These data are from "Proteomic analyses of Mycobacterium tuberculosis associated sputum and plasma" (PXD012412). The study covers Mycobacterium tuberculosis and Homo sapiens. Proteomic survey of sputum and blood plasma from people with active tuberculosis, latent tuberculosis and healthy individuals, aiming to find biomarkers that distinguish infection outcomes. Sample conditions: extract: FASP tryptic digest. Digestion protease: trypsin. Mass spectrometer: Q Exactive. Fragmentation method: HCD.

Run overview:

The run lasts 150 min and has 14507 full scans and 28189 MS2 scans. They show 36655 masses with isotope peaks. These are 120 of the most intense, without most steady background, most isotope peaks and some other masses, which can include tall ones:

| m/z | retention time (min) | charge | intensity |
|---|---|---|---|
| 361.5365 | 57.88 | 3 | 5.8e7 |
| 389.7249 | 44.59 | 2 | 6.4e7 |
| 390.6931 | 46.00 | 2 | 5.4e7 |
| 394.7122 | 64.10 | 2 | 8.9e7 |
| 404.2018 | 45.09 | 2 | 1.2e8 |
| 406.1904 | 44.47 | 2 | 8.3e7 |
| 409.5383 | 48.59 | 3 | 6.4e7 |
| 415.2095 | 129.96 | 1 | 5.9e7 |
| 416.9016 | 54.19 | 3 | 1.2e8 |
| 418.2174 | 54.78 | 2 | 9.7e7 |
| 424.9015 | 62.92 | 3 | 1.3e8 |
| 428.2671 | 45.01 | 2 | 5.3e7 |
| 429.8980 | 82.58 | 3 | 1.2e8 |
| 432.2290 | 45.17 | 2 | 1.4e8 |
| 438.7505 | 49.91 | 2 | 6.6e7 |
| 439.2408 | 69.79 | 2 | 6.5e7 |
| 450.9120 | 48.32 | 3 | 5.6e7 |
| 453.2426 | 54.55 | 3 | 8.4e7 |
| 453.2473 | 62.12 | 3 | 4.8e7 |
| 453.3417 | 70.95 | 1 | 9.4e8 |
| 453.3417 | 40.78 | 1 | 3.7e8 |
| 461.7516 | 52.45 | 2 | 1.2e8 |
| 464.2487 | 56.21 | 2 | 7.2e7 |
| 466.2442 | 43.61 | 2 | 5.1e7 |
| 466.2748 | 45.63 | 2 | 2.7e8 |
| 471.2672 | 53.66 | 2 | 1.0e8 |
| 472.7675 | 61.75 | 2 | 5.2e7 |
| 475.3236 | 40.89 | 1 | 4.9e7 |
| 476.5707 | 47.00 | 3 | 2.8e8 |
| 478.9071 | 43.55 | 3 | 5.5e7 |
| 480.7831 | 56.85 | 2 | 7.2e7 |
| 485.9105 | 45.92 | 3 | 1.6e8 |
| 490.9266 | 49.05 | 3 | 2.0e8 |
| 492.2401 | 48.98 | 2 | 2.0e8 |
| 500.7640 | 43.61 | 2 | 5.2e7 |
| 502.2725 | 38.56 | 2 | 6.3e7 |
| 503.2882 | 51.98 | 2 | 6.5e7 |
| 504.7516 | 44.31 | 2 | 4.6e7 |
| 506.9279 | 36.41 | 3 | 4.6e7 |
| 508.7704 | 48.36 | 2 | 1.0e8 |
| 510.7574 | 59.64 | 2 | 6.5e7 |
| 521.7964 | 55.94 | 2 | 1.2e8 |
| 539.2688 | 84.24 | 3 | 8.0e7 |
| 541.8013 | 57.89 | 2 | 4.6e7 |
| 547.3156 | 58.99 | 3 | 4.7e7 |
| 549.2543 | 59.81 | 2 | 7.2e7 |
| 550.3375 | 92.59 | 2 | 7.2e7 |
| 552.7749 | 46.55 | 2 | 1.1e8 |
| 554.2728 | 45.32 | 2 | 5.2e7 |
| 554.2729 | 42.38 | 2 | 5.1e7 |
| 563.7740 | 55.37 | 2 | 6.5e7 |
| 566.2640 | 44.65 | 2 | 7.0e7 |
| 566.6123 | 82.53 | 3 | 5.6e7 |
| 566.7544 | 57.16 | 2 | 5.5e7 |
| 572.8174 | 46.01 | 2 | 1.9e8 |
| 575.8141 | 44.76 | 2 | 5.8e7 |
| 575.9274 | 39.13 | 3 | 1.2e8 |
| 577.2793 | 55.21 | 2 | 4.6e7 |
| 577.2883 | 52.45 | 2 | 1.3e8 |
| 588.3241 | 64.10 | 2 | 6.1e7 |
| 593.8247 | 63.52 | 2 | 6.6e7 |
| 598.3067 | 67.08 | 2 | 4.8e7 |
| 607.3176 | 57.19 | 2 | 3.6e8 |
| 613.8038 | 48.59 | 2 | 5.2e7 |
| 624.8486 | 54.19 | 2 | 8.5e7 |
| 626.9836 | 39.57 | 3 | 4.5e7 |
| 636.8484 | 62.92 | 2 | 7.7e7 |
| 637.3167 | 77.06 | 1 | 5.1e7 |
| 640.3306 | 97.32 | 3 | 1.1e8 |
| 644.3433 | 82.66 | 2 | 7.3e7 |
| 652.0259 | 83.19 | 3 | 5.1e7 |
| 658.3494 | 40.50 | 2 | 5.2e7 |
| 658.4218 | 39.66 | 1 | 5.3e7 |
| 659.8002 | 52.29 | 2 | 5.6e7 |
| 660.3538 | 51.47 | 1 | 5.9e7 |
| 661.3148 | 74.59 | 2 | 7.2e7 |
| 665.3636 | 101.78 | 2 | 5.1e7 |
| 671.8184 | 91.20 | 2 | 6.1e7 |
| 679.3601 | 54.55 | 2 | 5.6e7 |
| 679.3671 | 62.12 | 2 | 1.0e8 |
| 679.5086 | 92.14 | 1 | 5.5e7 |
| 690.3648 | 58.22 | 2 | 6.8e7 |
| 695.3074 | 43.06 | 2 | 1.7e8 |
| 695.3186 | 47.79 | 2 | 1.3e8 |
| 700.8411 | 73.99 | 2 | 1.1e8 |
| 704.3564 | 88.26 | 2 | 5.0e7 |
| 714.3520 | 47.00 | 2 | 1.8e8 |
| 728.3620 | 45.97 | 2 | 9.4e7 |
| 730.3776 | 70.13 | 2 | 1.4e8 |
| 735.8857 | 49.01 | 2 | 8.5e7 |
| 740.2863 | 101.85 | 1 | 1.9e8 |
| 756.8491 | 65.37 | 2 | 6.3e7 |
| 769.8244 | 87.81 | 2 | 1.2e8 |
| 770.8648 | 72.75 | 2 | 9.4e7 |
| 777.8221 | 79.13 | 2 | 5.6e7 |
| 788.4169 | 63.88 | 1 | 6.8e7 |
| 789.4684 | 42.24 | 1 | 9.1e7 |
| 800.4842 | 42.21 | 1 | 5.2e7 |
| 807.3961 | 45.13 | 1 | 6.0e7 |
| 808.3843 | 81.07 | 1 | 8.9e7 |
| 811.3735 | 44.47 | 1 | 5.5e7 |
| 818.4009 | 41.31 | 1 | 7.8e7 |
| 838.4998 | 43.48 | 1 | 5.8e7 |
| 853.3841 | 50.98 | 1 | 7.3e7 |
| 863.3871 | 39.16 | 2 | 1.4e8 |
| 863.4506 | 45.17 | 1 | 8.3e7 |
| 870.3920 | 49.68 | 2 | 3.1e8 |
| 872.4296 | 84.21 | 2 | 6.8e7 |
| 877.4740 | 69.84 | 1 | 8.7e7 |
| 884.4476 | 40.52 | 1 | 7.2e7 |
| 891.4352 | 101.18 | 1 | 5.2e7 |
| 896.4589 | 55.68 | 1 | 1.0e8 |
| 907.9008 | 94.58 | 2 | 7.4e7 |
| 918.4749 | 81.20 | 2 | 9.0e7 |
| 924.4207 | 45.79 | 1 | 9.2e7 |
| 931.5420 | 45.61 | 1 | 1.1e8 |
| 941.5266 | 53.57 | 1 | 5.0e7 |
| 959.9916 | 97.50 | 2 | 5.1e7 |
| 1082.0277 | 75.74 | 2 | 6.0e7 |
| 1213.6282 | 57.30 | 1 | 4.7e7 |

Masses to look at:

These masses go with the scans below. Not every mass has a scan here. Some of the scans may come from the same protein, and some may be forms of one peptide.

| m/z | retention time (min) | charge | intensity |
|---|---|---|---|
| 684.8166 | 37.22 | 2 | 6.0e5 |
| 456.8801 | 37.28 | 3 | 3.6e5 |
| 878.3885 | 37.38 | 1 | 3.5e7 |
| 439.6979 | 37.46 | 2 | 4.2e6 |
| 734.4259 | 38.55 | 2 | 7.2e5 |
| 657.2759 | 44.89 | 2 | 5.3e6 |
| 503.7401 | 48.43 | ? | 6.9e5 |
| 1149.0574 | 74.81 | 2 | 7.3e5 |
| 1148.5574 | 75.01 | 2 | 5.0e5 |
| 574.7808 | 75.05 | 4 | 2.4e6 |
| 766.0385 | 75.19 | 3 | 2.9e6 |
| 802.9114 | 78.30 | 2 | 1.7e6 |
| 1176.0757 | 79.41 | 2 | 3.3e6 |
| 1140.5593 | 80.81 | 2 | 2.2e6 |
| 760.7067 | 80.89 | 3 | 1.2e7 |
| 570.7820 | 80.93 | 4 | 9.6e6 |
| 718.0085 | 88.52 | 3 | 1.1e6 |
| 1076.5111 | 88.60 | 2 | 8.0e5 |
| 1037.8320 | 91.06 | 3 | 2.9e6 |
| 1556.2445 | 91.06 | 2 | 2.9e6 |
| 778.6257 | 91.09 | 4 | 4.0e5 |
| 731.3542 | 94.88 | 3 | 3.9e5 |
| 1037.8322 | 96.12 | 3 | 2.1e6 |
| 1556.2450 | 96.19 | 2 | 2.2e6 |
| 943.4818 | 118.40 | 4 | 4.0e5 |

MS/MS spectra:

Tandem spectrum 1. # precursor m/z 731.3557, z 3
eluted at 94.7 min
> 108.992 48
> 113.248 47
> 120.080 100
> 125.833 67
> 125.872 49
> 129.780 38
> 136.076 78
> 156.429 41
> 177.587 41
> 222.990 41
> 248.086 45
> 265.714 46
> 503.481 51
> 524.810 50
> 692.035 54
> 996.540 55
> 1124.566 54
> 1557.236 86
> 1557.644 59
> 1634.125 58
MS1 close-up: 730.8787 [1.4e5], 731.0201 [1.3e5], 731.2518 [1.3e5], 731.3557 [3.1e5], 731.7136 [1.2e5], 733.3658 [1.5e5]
Top candidate: no confident match

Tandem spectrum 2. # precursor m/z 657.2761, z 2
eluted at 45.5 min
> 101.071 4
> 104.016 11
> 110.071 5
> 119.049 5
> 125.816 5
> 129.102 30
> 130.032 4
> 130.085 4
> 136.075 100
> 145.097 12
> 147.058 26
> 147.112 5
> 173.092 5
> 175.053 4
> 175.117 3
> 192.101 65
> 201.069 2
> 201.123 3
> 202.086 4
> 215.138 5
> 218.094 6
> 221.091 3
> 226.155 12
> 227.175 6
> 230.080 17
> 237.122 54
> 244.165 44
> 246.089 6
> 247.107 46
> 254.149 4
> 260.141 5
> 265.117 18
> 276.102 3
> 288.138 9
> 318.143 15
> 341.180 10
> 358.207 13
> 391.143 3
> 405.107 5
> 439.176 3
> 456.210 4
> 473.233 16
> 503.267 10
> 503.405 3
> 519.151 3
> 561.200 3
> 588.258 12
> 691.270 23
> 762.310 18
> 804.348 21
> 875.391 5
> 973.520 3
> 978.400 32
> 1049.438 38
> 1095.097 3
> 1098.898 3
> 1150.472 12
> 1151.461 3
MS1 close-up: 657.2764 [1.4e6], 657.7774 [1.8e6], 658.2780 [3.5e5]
Top candidate: YTAC(+71.04)LCDDNPK (75%)
From: Prolactin-inducible protein (PIP, P12273), if the peptide is right
Assignments:
129.10  y1-H2O
130.09  y1-NH3
136.08  imm Y
145.10  TA-CO internal
147.11  y1
173.09  TA internal
218.09  AC(+71.04)-CO internal
226.16  y2-H2O
237.12  a2
244.17  y2
246.09  AC(+71.04) internal
247.11  b2-H2O
260.14  C(+71.04)L-CO internal
265.12  b2
288.14  C(+71.04)L internal
318.14  b3-H2O
341.18  y3-NH3
358.21  y3
391.14  C(+71.04)LC internal
456.21  y4-NH3
473.23  y4
588.26  y5
691.27  y6
804.35  y7
978.40  y8
1049.44  y9
1150.47  y10

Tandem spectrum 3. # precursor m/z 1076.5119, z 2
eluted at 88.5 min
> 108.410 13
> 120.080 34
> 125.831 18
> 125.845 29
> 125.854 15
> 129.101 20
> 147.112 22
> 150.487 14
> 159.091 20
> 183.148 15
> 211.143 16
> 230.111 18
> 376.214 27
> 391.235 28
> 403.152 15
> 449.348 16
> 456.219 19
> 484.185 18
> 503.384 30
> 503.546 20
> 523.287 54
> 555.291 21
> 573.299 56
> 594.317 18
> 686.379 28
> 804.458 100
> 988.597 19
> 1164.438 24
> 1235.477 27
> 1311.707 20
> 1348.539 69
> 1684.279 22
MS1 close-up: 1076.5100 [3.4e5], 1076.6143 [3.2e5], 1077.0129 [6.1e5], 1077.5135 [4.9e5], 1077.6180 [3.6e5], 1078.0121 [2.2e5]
Top candidate: GDTFSCMVGHEALPLAFTQK (90%)
From: Immunoglobulin heavy constant alpha 1 (IGHA1, P01876)
Assignments:
120.08  imm F
129.10  y1-H2O
147.11  y1
376.21  y3
523.29  y4
594.32  y5
804.46  y7
988.60  y9
1164.44  b11
1235.48  b12
1311.71  y12

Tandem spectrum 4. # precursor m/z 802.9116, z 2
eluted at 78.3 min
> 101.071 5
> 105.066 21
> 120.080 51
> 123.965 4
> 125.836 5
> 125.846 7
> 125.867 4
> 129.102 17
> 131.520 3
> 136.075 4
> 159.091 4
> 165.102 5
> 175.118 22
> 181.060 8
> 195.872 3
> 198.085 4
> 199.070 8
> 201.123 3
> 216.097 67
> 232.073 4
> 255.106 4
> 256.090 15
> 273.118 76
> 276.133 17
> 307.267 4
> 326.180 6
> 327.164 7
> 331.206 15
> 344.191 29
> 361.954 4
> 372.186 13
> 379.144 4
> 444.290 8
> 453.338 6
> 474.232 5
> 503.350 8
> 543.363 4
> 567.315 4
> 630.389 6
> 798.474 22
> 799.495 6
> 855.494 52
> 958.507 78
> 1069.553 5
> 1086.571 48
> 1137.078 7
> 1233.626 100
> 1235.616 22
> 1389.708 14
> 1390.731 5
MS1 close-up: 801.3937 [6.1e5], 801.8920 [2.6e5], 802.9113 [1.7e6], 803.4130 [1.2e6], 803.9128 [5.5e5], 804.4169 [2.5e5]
Top candidate: SQGVFQCGPASVIGVR (99%)
From: Protein-glutamine gamma-glutamyltransferase E (TGM3, Q08188)
Assignments:
101.07  imm Q
120.08  imm F
175.12  y1
198.09  b2-H2O
199.07  b2-NH3
216.10  b2
232.07  QC internal
255.11  b3-H2O
256.09  b3-NH3
273.12  b3
276.13  FQ internal
331.21  y3
344.19  a4
372.19  b4
444.29  y4
543.36  y5
630.39  y6
798.47  y8
855.49  y9
958.51  y10
1069.55  y11-NH3
1086.57  y11
1233.63  y12
1389.71  y14

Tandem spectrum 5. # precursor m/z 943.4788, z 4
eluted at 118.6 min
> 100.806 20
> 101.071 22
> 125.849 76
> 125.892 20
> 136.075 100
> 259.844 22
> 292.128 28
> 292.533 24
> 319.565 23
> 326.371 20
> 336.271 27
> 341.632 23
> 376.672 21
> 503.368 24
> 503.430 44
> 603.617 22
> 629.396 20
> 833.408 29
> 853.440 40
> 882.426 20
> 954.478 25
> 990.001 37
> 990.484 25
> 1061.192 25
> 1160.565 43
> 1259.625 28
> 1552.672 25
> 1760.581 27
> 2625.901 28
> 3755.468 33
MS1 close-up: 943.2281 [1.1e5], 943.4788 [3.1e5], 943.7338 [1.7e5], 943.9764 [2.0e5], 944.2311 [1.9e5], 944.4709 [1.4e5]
Top candidate: VINKDEYYSRPLQVMAAYQQIVGGVNYYFNVK with an M+1 precursor (60%)
From: Cystatin-D (CST5, P28325), if the peptide is right
Assignments:
101.07  imm Q
136.08  imm Y
833.41  y6
853.44  b14 2+
954.48  b16 2+
990.00  b17 2+
1160.57  y10
1259.63  y11

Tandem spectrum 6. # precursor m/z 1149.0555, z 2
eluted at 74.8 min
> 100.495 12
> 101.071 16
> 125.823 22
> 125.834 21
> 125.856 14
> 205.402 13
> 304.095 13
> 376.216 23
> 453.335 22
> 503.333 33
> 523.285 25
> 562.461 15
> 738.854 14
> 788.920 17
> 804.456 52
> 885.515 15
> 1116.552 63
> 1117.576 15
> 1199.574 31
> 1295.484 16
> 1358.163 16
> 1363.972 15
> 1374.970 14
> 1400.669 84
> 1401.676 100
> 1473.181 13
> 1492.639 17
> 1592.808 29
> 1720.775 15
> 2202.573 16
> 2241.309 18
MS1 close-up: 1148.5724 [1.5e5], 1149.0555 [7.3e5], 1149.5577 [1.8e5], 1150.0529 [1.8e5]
Top candidate: KGDTFSCM(+15.99)VGHEALPLAFTQK with an M+1 precursor (60%)
From: Immunoglobulin heavy constant alpha 1 (IGHA1, P01876), if the peptide is right
Assignments:
101.07  imm Q
376.22  y3
523.29  y4
804.46  y7
1116.55  precursor-CH4SO 2+
1492.64  b14

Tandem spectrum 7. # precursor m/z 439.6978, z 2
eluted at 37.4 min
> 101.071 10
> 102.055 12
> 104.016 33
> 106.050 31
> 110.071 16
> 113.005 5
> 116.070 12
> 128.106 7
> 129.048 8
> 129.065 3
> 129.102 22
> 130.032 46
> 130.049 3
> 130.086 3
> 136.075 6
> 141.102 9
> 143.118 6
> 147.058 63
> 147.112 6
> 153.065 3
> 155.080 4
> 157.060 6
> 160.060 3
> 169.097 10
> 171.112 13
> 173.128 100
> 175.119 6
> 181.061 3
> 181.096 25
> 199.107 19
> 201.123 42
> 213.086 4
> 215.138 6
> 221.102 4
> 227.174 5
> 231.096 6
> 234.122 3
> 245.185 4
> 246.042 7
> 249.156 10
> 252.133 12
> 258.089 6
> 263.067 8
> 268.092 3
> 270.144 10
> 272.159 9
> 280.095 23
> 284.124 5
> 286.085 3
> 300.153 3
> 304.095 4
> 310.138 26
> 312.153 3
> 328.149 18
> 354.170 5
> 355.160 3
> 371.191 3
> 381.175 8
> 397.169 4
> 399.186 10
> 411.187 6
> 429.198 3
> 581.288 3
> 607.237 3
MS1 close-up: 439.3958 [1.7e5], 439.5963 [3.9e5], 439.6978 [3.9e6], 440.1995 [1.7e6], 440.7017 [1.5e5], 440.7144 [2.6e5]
Top candidate: TVAPTEC(+71.04)S (90%)
From: Immunoglobulin lambda constant 2 (IGLC2, P0DOY2) (or a close relative)
Assignments:
102.06  imm E
106.05  y1
173.13  a2
201.12  b2
252.13  APT-H2O internal
270.14  APT internal
272.16  b3
280.10  y2
310.14  PTE-H2O internal
328.15  PTE internal
399.19  APTE internal
581.29  b6-H2O
607.24  y5

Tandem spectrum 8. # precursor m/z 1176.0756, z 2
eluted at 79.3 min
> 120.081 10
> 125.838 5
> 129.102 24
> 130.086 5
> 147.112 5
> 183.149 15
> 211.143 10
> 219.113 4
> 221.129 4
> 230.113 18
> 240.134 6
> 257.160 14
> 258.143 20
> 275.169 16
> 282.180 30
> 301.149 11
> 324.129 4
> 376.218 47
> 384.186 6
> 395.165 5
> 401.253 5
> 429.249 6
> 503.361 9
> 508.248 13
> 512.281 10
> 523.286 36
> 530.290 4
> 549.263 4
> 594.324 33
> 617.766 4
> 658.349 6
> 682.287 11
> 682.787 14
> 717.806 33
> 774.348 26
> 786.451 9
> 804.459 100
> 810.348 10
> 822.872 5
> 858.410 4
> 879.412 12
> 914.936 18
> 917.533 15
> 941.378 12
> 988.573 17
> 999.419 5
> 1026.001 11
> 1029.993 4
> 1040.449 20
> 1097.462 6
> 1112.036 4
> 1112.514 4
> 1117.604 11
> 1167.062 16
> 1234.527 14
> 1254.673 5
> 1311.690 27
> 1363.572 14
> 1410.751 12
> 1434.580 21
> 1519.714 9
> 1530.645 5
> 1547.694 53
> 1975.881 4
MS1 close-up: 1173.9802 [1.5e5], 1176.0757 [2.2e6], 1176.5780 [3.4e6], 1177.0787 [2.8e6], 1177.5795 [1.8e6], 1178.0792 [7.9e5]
Compared with scan 3, this peptide measures about 199.13 Da heavier. The peaks in common include that scan's y1, y3, y4, y5, y7 and y12. Shifted by that mass: scan 3's b11 to 1363.57 (b12 here), b12 to 1434.58 (b13 here).
Top candidate: KGDTFSC(+71.04)MVGHEALPLAFTQK (75%)
From: Immunoglobulin heavy constant alpha 1 (IGHA1, P01876), if the peptide is right
Assignments:
120.08  imm F
129.10  y1-H2O
130.09  y1-NH3
147.11  y1
183.15  LP-CO internal
211.14  LP internal
219.11  AF internal
230.11  TQ internal
257.16  y2-H2O
258.14  y2-NH3
275.17  y2
282.18  ALP internal
301.15  b3
324.13  GHE internal
376.22  y3
384.19  b4-H2O
395.17  GHEA internal
429.25  PLAF internal
523.29  y4
530.29  PLAFT internal
549.26  b5
594.32  y5
617.77  b11 2+
658.35  PLAFTQ internal
682.29  b12 2+
682.79  b12 2+ isotope
717.81  b13 2+
774.35  b14 2+
786.45  y7-H2O
804.46  y7
810.35  b7
822.87  b15 2+
879.41  b16 2+
914.94  b17 2+
917.53  y8
941.38  b8
988.57  y9
1026.00  y18 2+
1029.99  b19-H2O 2+
1040.45  b9
1097.46  b10
1112.04  y20 2+
1117.60  y10
1167.06  precursor-H2O 2+
1234.53  b11
1254.67  y11
1311.69  y12
1363.57  b12
1410.75  y13
1434.58  b13
1530.65  b14-NH3
1547.69  b14

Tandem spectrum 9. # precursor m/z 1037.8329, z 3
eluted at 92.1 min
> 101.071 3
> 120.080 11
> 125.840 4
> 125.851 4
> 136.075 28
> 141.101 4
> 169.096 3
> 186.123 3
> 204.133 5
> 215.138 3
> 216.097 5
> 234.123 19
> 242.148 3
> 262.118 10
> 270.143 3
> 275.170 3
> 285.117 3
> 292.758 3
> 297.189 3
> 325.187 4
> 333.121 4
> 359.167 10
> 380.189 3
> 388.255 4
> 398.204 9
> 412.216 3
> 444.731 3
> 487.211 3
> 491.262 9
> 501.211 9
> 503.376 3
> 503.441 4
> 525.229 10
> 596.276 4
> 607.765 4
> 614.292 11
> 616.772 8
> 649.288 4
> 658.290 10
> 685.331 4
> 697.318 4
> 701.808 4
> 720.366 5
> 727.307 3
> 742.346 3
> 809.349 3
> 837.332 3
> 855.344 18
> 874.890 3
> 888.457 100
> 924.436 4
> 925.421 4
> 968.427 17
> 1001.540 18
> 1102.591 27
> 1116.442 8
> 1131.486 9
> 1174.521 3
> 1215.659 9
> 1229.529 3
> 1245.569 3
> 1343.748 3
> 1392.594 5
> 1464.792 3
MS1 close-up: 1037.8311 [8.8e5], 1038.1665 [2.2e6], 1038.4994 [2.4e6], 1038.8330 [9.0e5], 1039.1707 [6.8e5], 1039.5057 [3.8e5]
Top candidate: NFPPSQDASGDLYTTSSQLTLPATQCLAGK (98%)
From: Immunoglobulin heavy constant alpha 1 (IGHA1, P01876)
Assignments:
101.07  imm Q
120.08  imm F
136.08  imm Y
141.10  PA-CO internal
169.10  PA internal
186.12  y2-H2O
204.13  y2
215.14  LT internal
216.10  SQ internal
234.12  a2
242.15  QL internal
262.12  b2
270.14  PAT internal
275.17  y3
333.12  TQC internal
359.17  b3
388.26  y4
398.20  PATQ internal
444.73  y9 2+
491.26  y5
501.21  PATQC internal
525.23  PPSQD internal
614.29  PATQCL internal
720.37  y7
888.46  y9
1001.54  y10
1102.59  y11
1116.44  b11
1215.66  y12
1229.53  b12
1343.75  y13
1392.59  b13

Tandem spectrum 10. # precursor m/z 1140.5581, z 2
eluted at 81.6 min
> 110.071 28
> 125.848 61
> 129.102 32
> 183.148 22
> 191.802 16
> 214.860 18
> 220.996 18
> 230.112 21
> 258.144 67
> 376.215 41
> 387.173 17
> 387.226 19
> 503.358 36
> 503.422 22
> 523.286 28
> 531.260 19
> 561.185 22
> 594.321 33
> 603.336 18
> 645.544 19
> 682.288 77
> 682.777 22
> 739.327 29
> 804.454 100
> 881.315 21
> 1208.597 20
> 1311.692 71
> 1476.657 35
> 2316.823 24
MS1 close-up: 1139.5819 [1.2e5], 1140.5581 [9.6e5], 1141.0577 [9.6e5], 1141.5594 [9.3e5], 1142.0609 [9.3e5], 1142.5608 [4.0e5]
Relative to scan 3, this peptide measures about 128.09 Da heavier. Shared peaks include that scan's y3, y4, y5, y7 and y12.
Top candidate: KGDTFSCMVGHEALPLAFTQK (90%)
From: Immunoglobulin heavy constant alpha 1 (IGHA1, P01876)
Assignments:
110.07  imm H
129.10  y1-H2O
230.11  TQ internal
258.14  y2-NH3
376.22  y3
523.29  y4
531.26  b5-H2O
594.32  y5
682.29  b13 2+
804.45  y7
1311.69  y12
1476.66  b14

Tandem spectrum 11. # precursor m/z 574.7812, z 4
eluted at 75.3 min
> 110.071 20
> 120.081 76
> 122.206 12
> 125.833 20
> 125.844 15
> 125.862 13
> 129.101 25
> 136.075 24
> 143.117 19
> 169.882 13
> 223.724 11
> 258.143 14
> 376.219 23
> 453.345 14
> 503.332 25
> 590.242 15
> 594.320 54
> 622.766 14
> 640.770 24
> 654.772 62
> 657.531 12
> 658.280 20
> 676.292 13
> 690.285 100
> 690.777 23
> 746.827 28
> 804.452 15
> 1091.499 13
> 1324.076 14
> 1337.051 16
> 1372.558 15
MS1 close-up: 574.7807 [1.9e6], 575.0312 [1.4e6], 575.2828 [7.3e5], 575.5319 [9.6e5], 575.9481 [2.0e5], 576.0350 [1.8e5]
Compared with scan 10, the neutral mass is about 15.99 Da heavier. Shared peaks include that scan's y3, y5 and y7. Moved by the same mass, divided by the ion's charge: scan 10's b13 2+ to 690.29.
Top candidate: KGDTFSCM(+15.99)VGHEALPLAFTQK (90%)
From: Immunoglobulin heavy constant alpha 1 (IGHA1, P01876)
Assignments:
110.07  imm H
120.08  imm F
129.10  y1-H2O
258.14  y2-NH3
376.22  y3
590.24  b11 2+
594.32  y5
654.77  b12 2+
690.29  b13 2+
746.83  b14 2+
804.45  y7

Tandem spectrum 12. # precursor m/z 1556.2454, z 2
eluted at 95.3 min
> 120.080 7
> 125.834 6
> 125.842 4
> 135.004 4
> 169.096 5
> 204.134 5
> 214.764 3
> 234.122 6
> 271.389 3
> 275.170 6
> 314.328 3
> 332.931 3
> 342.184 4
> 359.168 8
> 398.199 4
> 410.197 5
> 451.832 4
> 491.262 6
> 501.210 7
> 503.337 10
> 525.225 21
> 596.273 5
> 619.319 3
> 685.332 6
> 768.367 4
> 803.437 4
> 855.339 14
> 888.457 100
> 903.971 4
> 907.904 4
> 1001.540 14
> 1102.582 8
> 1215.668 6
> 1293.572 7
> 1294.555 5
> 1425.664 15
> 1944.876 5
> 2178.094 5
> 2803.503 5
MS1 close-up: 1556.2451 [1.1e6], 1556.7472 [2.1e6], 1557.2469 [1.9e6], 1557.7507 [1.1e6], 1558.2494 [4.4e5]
Same neutral mass as scan 9, in a different charge state, but 3 min later. The peaks in common include that scan's b3, y2, y3, y5, y9, y10, y11 and y12.
Top candidate: NFPPSQDASGDLYTTSSQLTLPATQCLAGK (90%)
From: Immunoglobulin heavy constant alpha 1 (IGHA1, P01876)
Assignments:
120.08  imm F
169.10  PA internal
204.13  y2
234.12  a2
275.17  y3
359.17  b3
398.20  PATQ internal
491.26  y5
501.21  PATQC internal
525.23  PPSQD internal
619.32  y6
888.46  y9
1001.54  y10
1102.58  y11
1215.67  y12

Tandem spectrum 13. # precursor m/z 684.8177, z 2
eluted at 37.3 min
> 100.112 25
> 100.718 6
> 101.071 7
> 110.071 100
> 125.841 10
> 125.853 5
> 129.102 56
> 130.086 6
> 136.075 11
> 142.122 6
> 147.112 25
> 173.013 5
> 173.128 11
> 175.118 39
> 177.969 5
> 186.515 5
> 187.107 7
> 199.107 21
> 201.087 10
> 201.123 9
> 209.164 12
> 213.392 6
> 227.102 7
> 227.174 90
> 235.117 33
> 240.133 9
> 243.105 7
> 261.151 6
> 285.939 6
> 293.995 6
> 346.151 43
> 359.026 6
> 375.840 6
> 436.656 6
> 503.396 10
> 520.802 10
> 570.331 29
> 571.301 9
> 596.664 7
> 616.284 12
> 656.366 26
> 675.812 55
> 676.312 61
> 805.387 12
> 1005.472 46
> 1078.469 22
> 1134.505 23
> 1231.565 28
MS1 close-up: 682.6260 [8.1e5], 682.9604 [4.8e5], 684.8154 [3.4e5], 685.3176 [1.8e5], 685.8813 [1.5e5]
Top candidate: HPEAEMAQNSVR (85%)
From: Junction plakoglobin (JUP, P14923)
Assignments:
101.07  imm Q
110.07  imm H
175.12  y1
187.11  SV internal
199.11  PE-CO internal
201.09  EA internal
227.10  PE internal
235.12  b2
243.11  QN internal
346.15  b3-H2O
616.28  y11 2+
675.81  precursor-H2O 2+
676.31  precursor-H2O 2+ isotope
805.39  y7
1005.47  y9
1134.51  y10
1231.57  y11

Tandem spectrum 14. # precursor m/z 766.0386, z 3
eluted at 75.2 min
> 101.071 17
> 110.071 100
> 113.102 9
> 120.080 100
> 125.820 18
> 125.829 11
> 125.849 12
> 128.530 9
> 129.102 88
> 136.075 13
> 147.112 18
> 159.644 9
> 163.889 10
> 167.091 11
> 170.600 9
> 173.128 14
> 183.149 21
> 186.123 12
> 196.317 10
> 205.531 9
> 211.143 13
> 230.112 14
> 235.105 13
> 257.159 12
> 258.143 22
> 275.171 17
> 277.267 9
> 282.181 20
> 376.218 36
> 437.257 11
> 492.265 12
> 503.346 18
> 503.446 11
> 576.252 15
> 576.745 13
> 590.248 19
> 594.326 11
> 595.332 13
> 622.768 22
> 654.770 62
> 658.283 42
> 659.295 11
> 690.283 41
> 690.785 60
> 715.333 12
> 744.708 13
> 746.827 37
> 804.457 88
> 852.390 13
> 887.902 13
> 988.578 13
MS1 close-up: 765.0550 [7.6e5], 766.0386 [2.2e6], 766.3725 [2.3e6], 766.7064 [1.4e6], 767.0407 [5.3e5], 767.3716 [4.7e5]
Same neutral mass as scan 11, at another charge and at about the same time. Recurring here: scan 11's b11 2+, b12 2+, b13 2+, b14 2+, y3, y5 and y7.
Top candidate: KGDTFSCM(+15.99)VGHEALPLAFTQK (90%)
From: Immunoglobulin heavy constant alpha 1 (IGHA1, P01876)
Assignments:
101.07  imm Q
110.07  imm H
120.08  imm F
129.10  y1-H2O
147.11  y1
183.15  LP-CO internal
186.12  b2
211.14  LP internal
230.11  TQ internal
235.11  FS internal
257.16  y2-H2O
258.14  y2-NH3
275.17  y2
282.18  ALP internal
376.22  y3
590.25  b11 2+
594.33  y5
654.77  b12 2+
690.28  b13 2+
690.79  b13 2+ isotope
744.71  precursor-CH4SO 3+
746.83  b14 2+
804.46  y7
988.58  y9

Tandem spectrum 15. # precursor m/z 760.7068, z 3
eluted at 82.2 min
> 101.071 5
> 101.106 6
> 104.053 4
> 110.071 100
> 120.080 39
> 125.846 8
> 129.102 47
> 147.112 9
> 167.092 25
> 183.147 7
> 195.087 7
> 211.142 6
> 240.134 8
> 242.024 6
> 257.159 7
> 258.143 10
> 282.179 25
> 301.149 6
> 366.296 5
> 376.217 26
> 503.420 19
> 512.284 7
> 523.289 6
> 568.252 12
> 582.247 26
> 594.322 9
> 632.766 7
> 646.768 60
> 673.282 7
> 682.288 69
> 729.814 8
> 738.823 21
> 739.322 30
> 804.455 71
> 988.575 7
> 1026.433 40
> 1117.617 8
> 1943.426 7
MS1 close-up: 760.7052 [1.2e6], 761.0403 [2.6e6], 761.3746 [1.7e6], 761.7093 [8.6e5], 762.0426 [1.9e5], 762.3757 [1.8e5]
Same neutral mass as scan 10, at another charge. Recurring here: scan 10's b13 2+, y3, y4, y5 and y7.
Top candidate: KGDTFSCMVGHEALPLAFTQK (99%)
From: Immunoglobulin heavy constant alpha 1 (IGHA1, P01876)
Assignments:
101.07  imm Q
101.11  a1
104.05  imm M
110.07  imm H
120.08  imm F
129.10  y1-H2O
147.11  y1
167.09  GH-CO internal
183.15  LP-CO internal
195.09  GH internal
211.14  LP internal
257.16  y2-H2O
258.14  y2-NH3
282.18  ALP internal
301.15  b3
376.22  y3
523.29  y4
582.25  b11 2+
594.32  y5
646.77  b12 2+
673.28  b13-H2O 2+
682.29  b13 2+
738.82  b14 2+
739.32  b14 2+ isotope
804.46  y7
988.58  y9
1026.43  b10
1117.62  y10

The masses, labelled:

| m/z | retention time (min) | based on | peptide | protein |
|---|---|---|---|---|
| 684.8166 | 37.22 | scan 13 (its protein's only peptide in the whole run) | HPEAEMAQNSVR | JUP (rests on one peptide) |
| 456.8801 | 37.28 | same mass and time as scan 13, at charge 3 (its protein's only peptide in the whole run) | HPEAEMAQNSVR | JUP (rests on one peptide) |
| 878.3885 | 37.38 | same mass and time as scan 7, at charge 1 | TVAPTEC(+71.04)S | IGLC2 (or a close relative) |
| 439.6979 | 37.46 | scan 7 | TVAPTEC(+71.04)S | IGLC2 (or a close relative) |
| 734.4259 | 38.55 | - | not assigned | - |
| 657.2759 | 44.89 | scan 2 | YTAC(+71.04)LCDDNPK (uncertain) | PIP, if the peptide is right |
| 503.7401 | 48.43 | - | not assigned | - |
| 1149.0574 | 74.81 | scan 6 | KGDTFSCM(+15.99)VGHEALPLAFTQK with an M+1 precursor (uncertain) | IGHA1, if the peptide is right |
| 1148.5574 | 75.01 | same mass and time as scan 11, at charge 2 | KGDTFSCM(+15.99)VGHEALPLAFTQK | IGHA1 |
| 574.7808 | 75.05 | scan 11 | KGDTFSCM(+15.99)VGHEALPLAFTQK | IGHA1 |
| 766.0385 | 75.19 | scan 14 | KGDTFSCM(+15.99)VGHEALPLAFTQK | IGHA1 |
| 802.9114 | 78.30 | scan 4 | SQGVFQCGPASVIGVR | TGM3 |
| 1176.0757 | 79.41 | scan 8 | KGDTFSC(+71.04)MVGHEALPLAFTQK (uncertain) | IGHA1, if the peptide is right |
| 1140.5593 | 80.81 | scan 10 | KGDTFSCMVGHEALPLAFTQK | IGHA1 |
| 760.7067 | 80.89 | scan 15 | KGDTFSCMVGHEALPLAFTQK | IGHA1 |
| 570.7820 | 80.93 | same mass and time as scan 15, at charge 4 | KGDTFSCMVGHEALPLAFTQK | IGHA1 |
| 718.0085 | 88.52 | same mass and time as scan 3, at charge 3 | GDTFSCMVGHEALPLAFTQK | IGHA1 |
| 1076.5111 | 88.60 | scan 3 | GDTFSCMVGHEALPLAFTQK | IGHA1 |
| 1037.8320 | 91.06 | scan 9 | NFPPSQDASGDLYTTSSQLTLPATQCLAGK | IGHA1 |
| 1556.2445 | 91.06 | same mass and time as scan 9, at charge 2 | NFPPSQDASGDLYTTSSQLTLPATQCLAGK | IGHA1 |
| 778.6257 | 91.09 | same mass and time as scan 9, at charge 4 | NFPPSQDASGDLYTTSSQLTLPATQCLAGK | IGHA1 |
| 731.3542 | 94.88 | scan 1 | not assigned | - |
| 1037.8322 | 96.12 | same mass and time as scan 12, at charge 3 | NFPPSQDASGDLYTTSSQLTLPATQCLAGK | IGHA1 |
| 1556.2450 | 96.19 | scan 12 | NFPPSQDASGDLYTTSSQLTLPATQCLAGK | IGHA1 |
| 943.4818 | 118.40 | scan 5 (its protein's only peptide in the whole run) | VINKDEYYSRPLQVMAAYQQIVGGVNYYFNVK with an M+1 precursor (uncertain) | CST5, if the peptide is right (rests on one peptide) |

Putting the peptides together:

- Scans 3, 9, 10, 11, 12, 14 and 15: 3 peptides of Immunoglobulin heavy constant alpha 1 (IGHA1, P01876). These scans cover residues 52-81 and 307-327 of its 398 residues. Scans 6 and 8 may belong here too.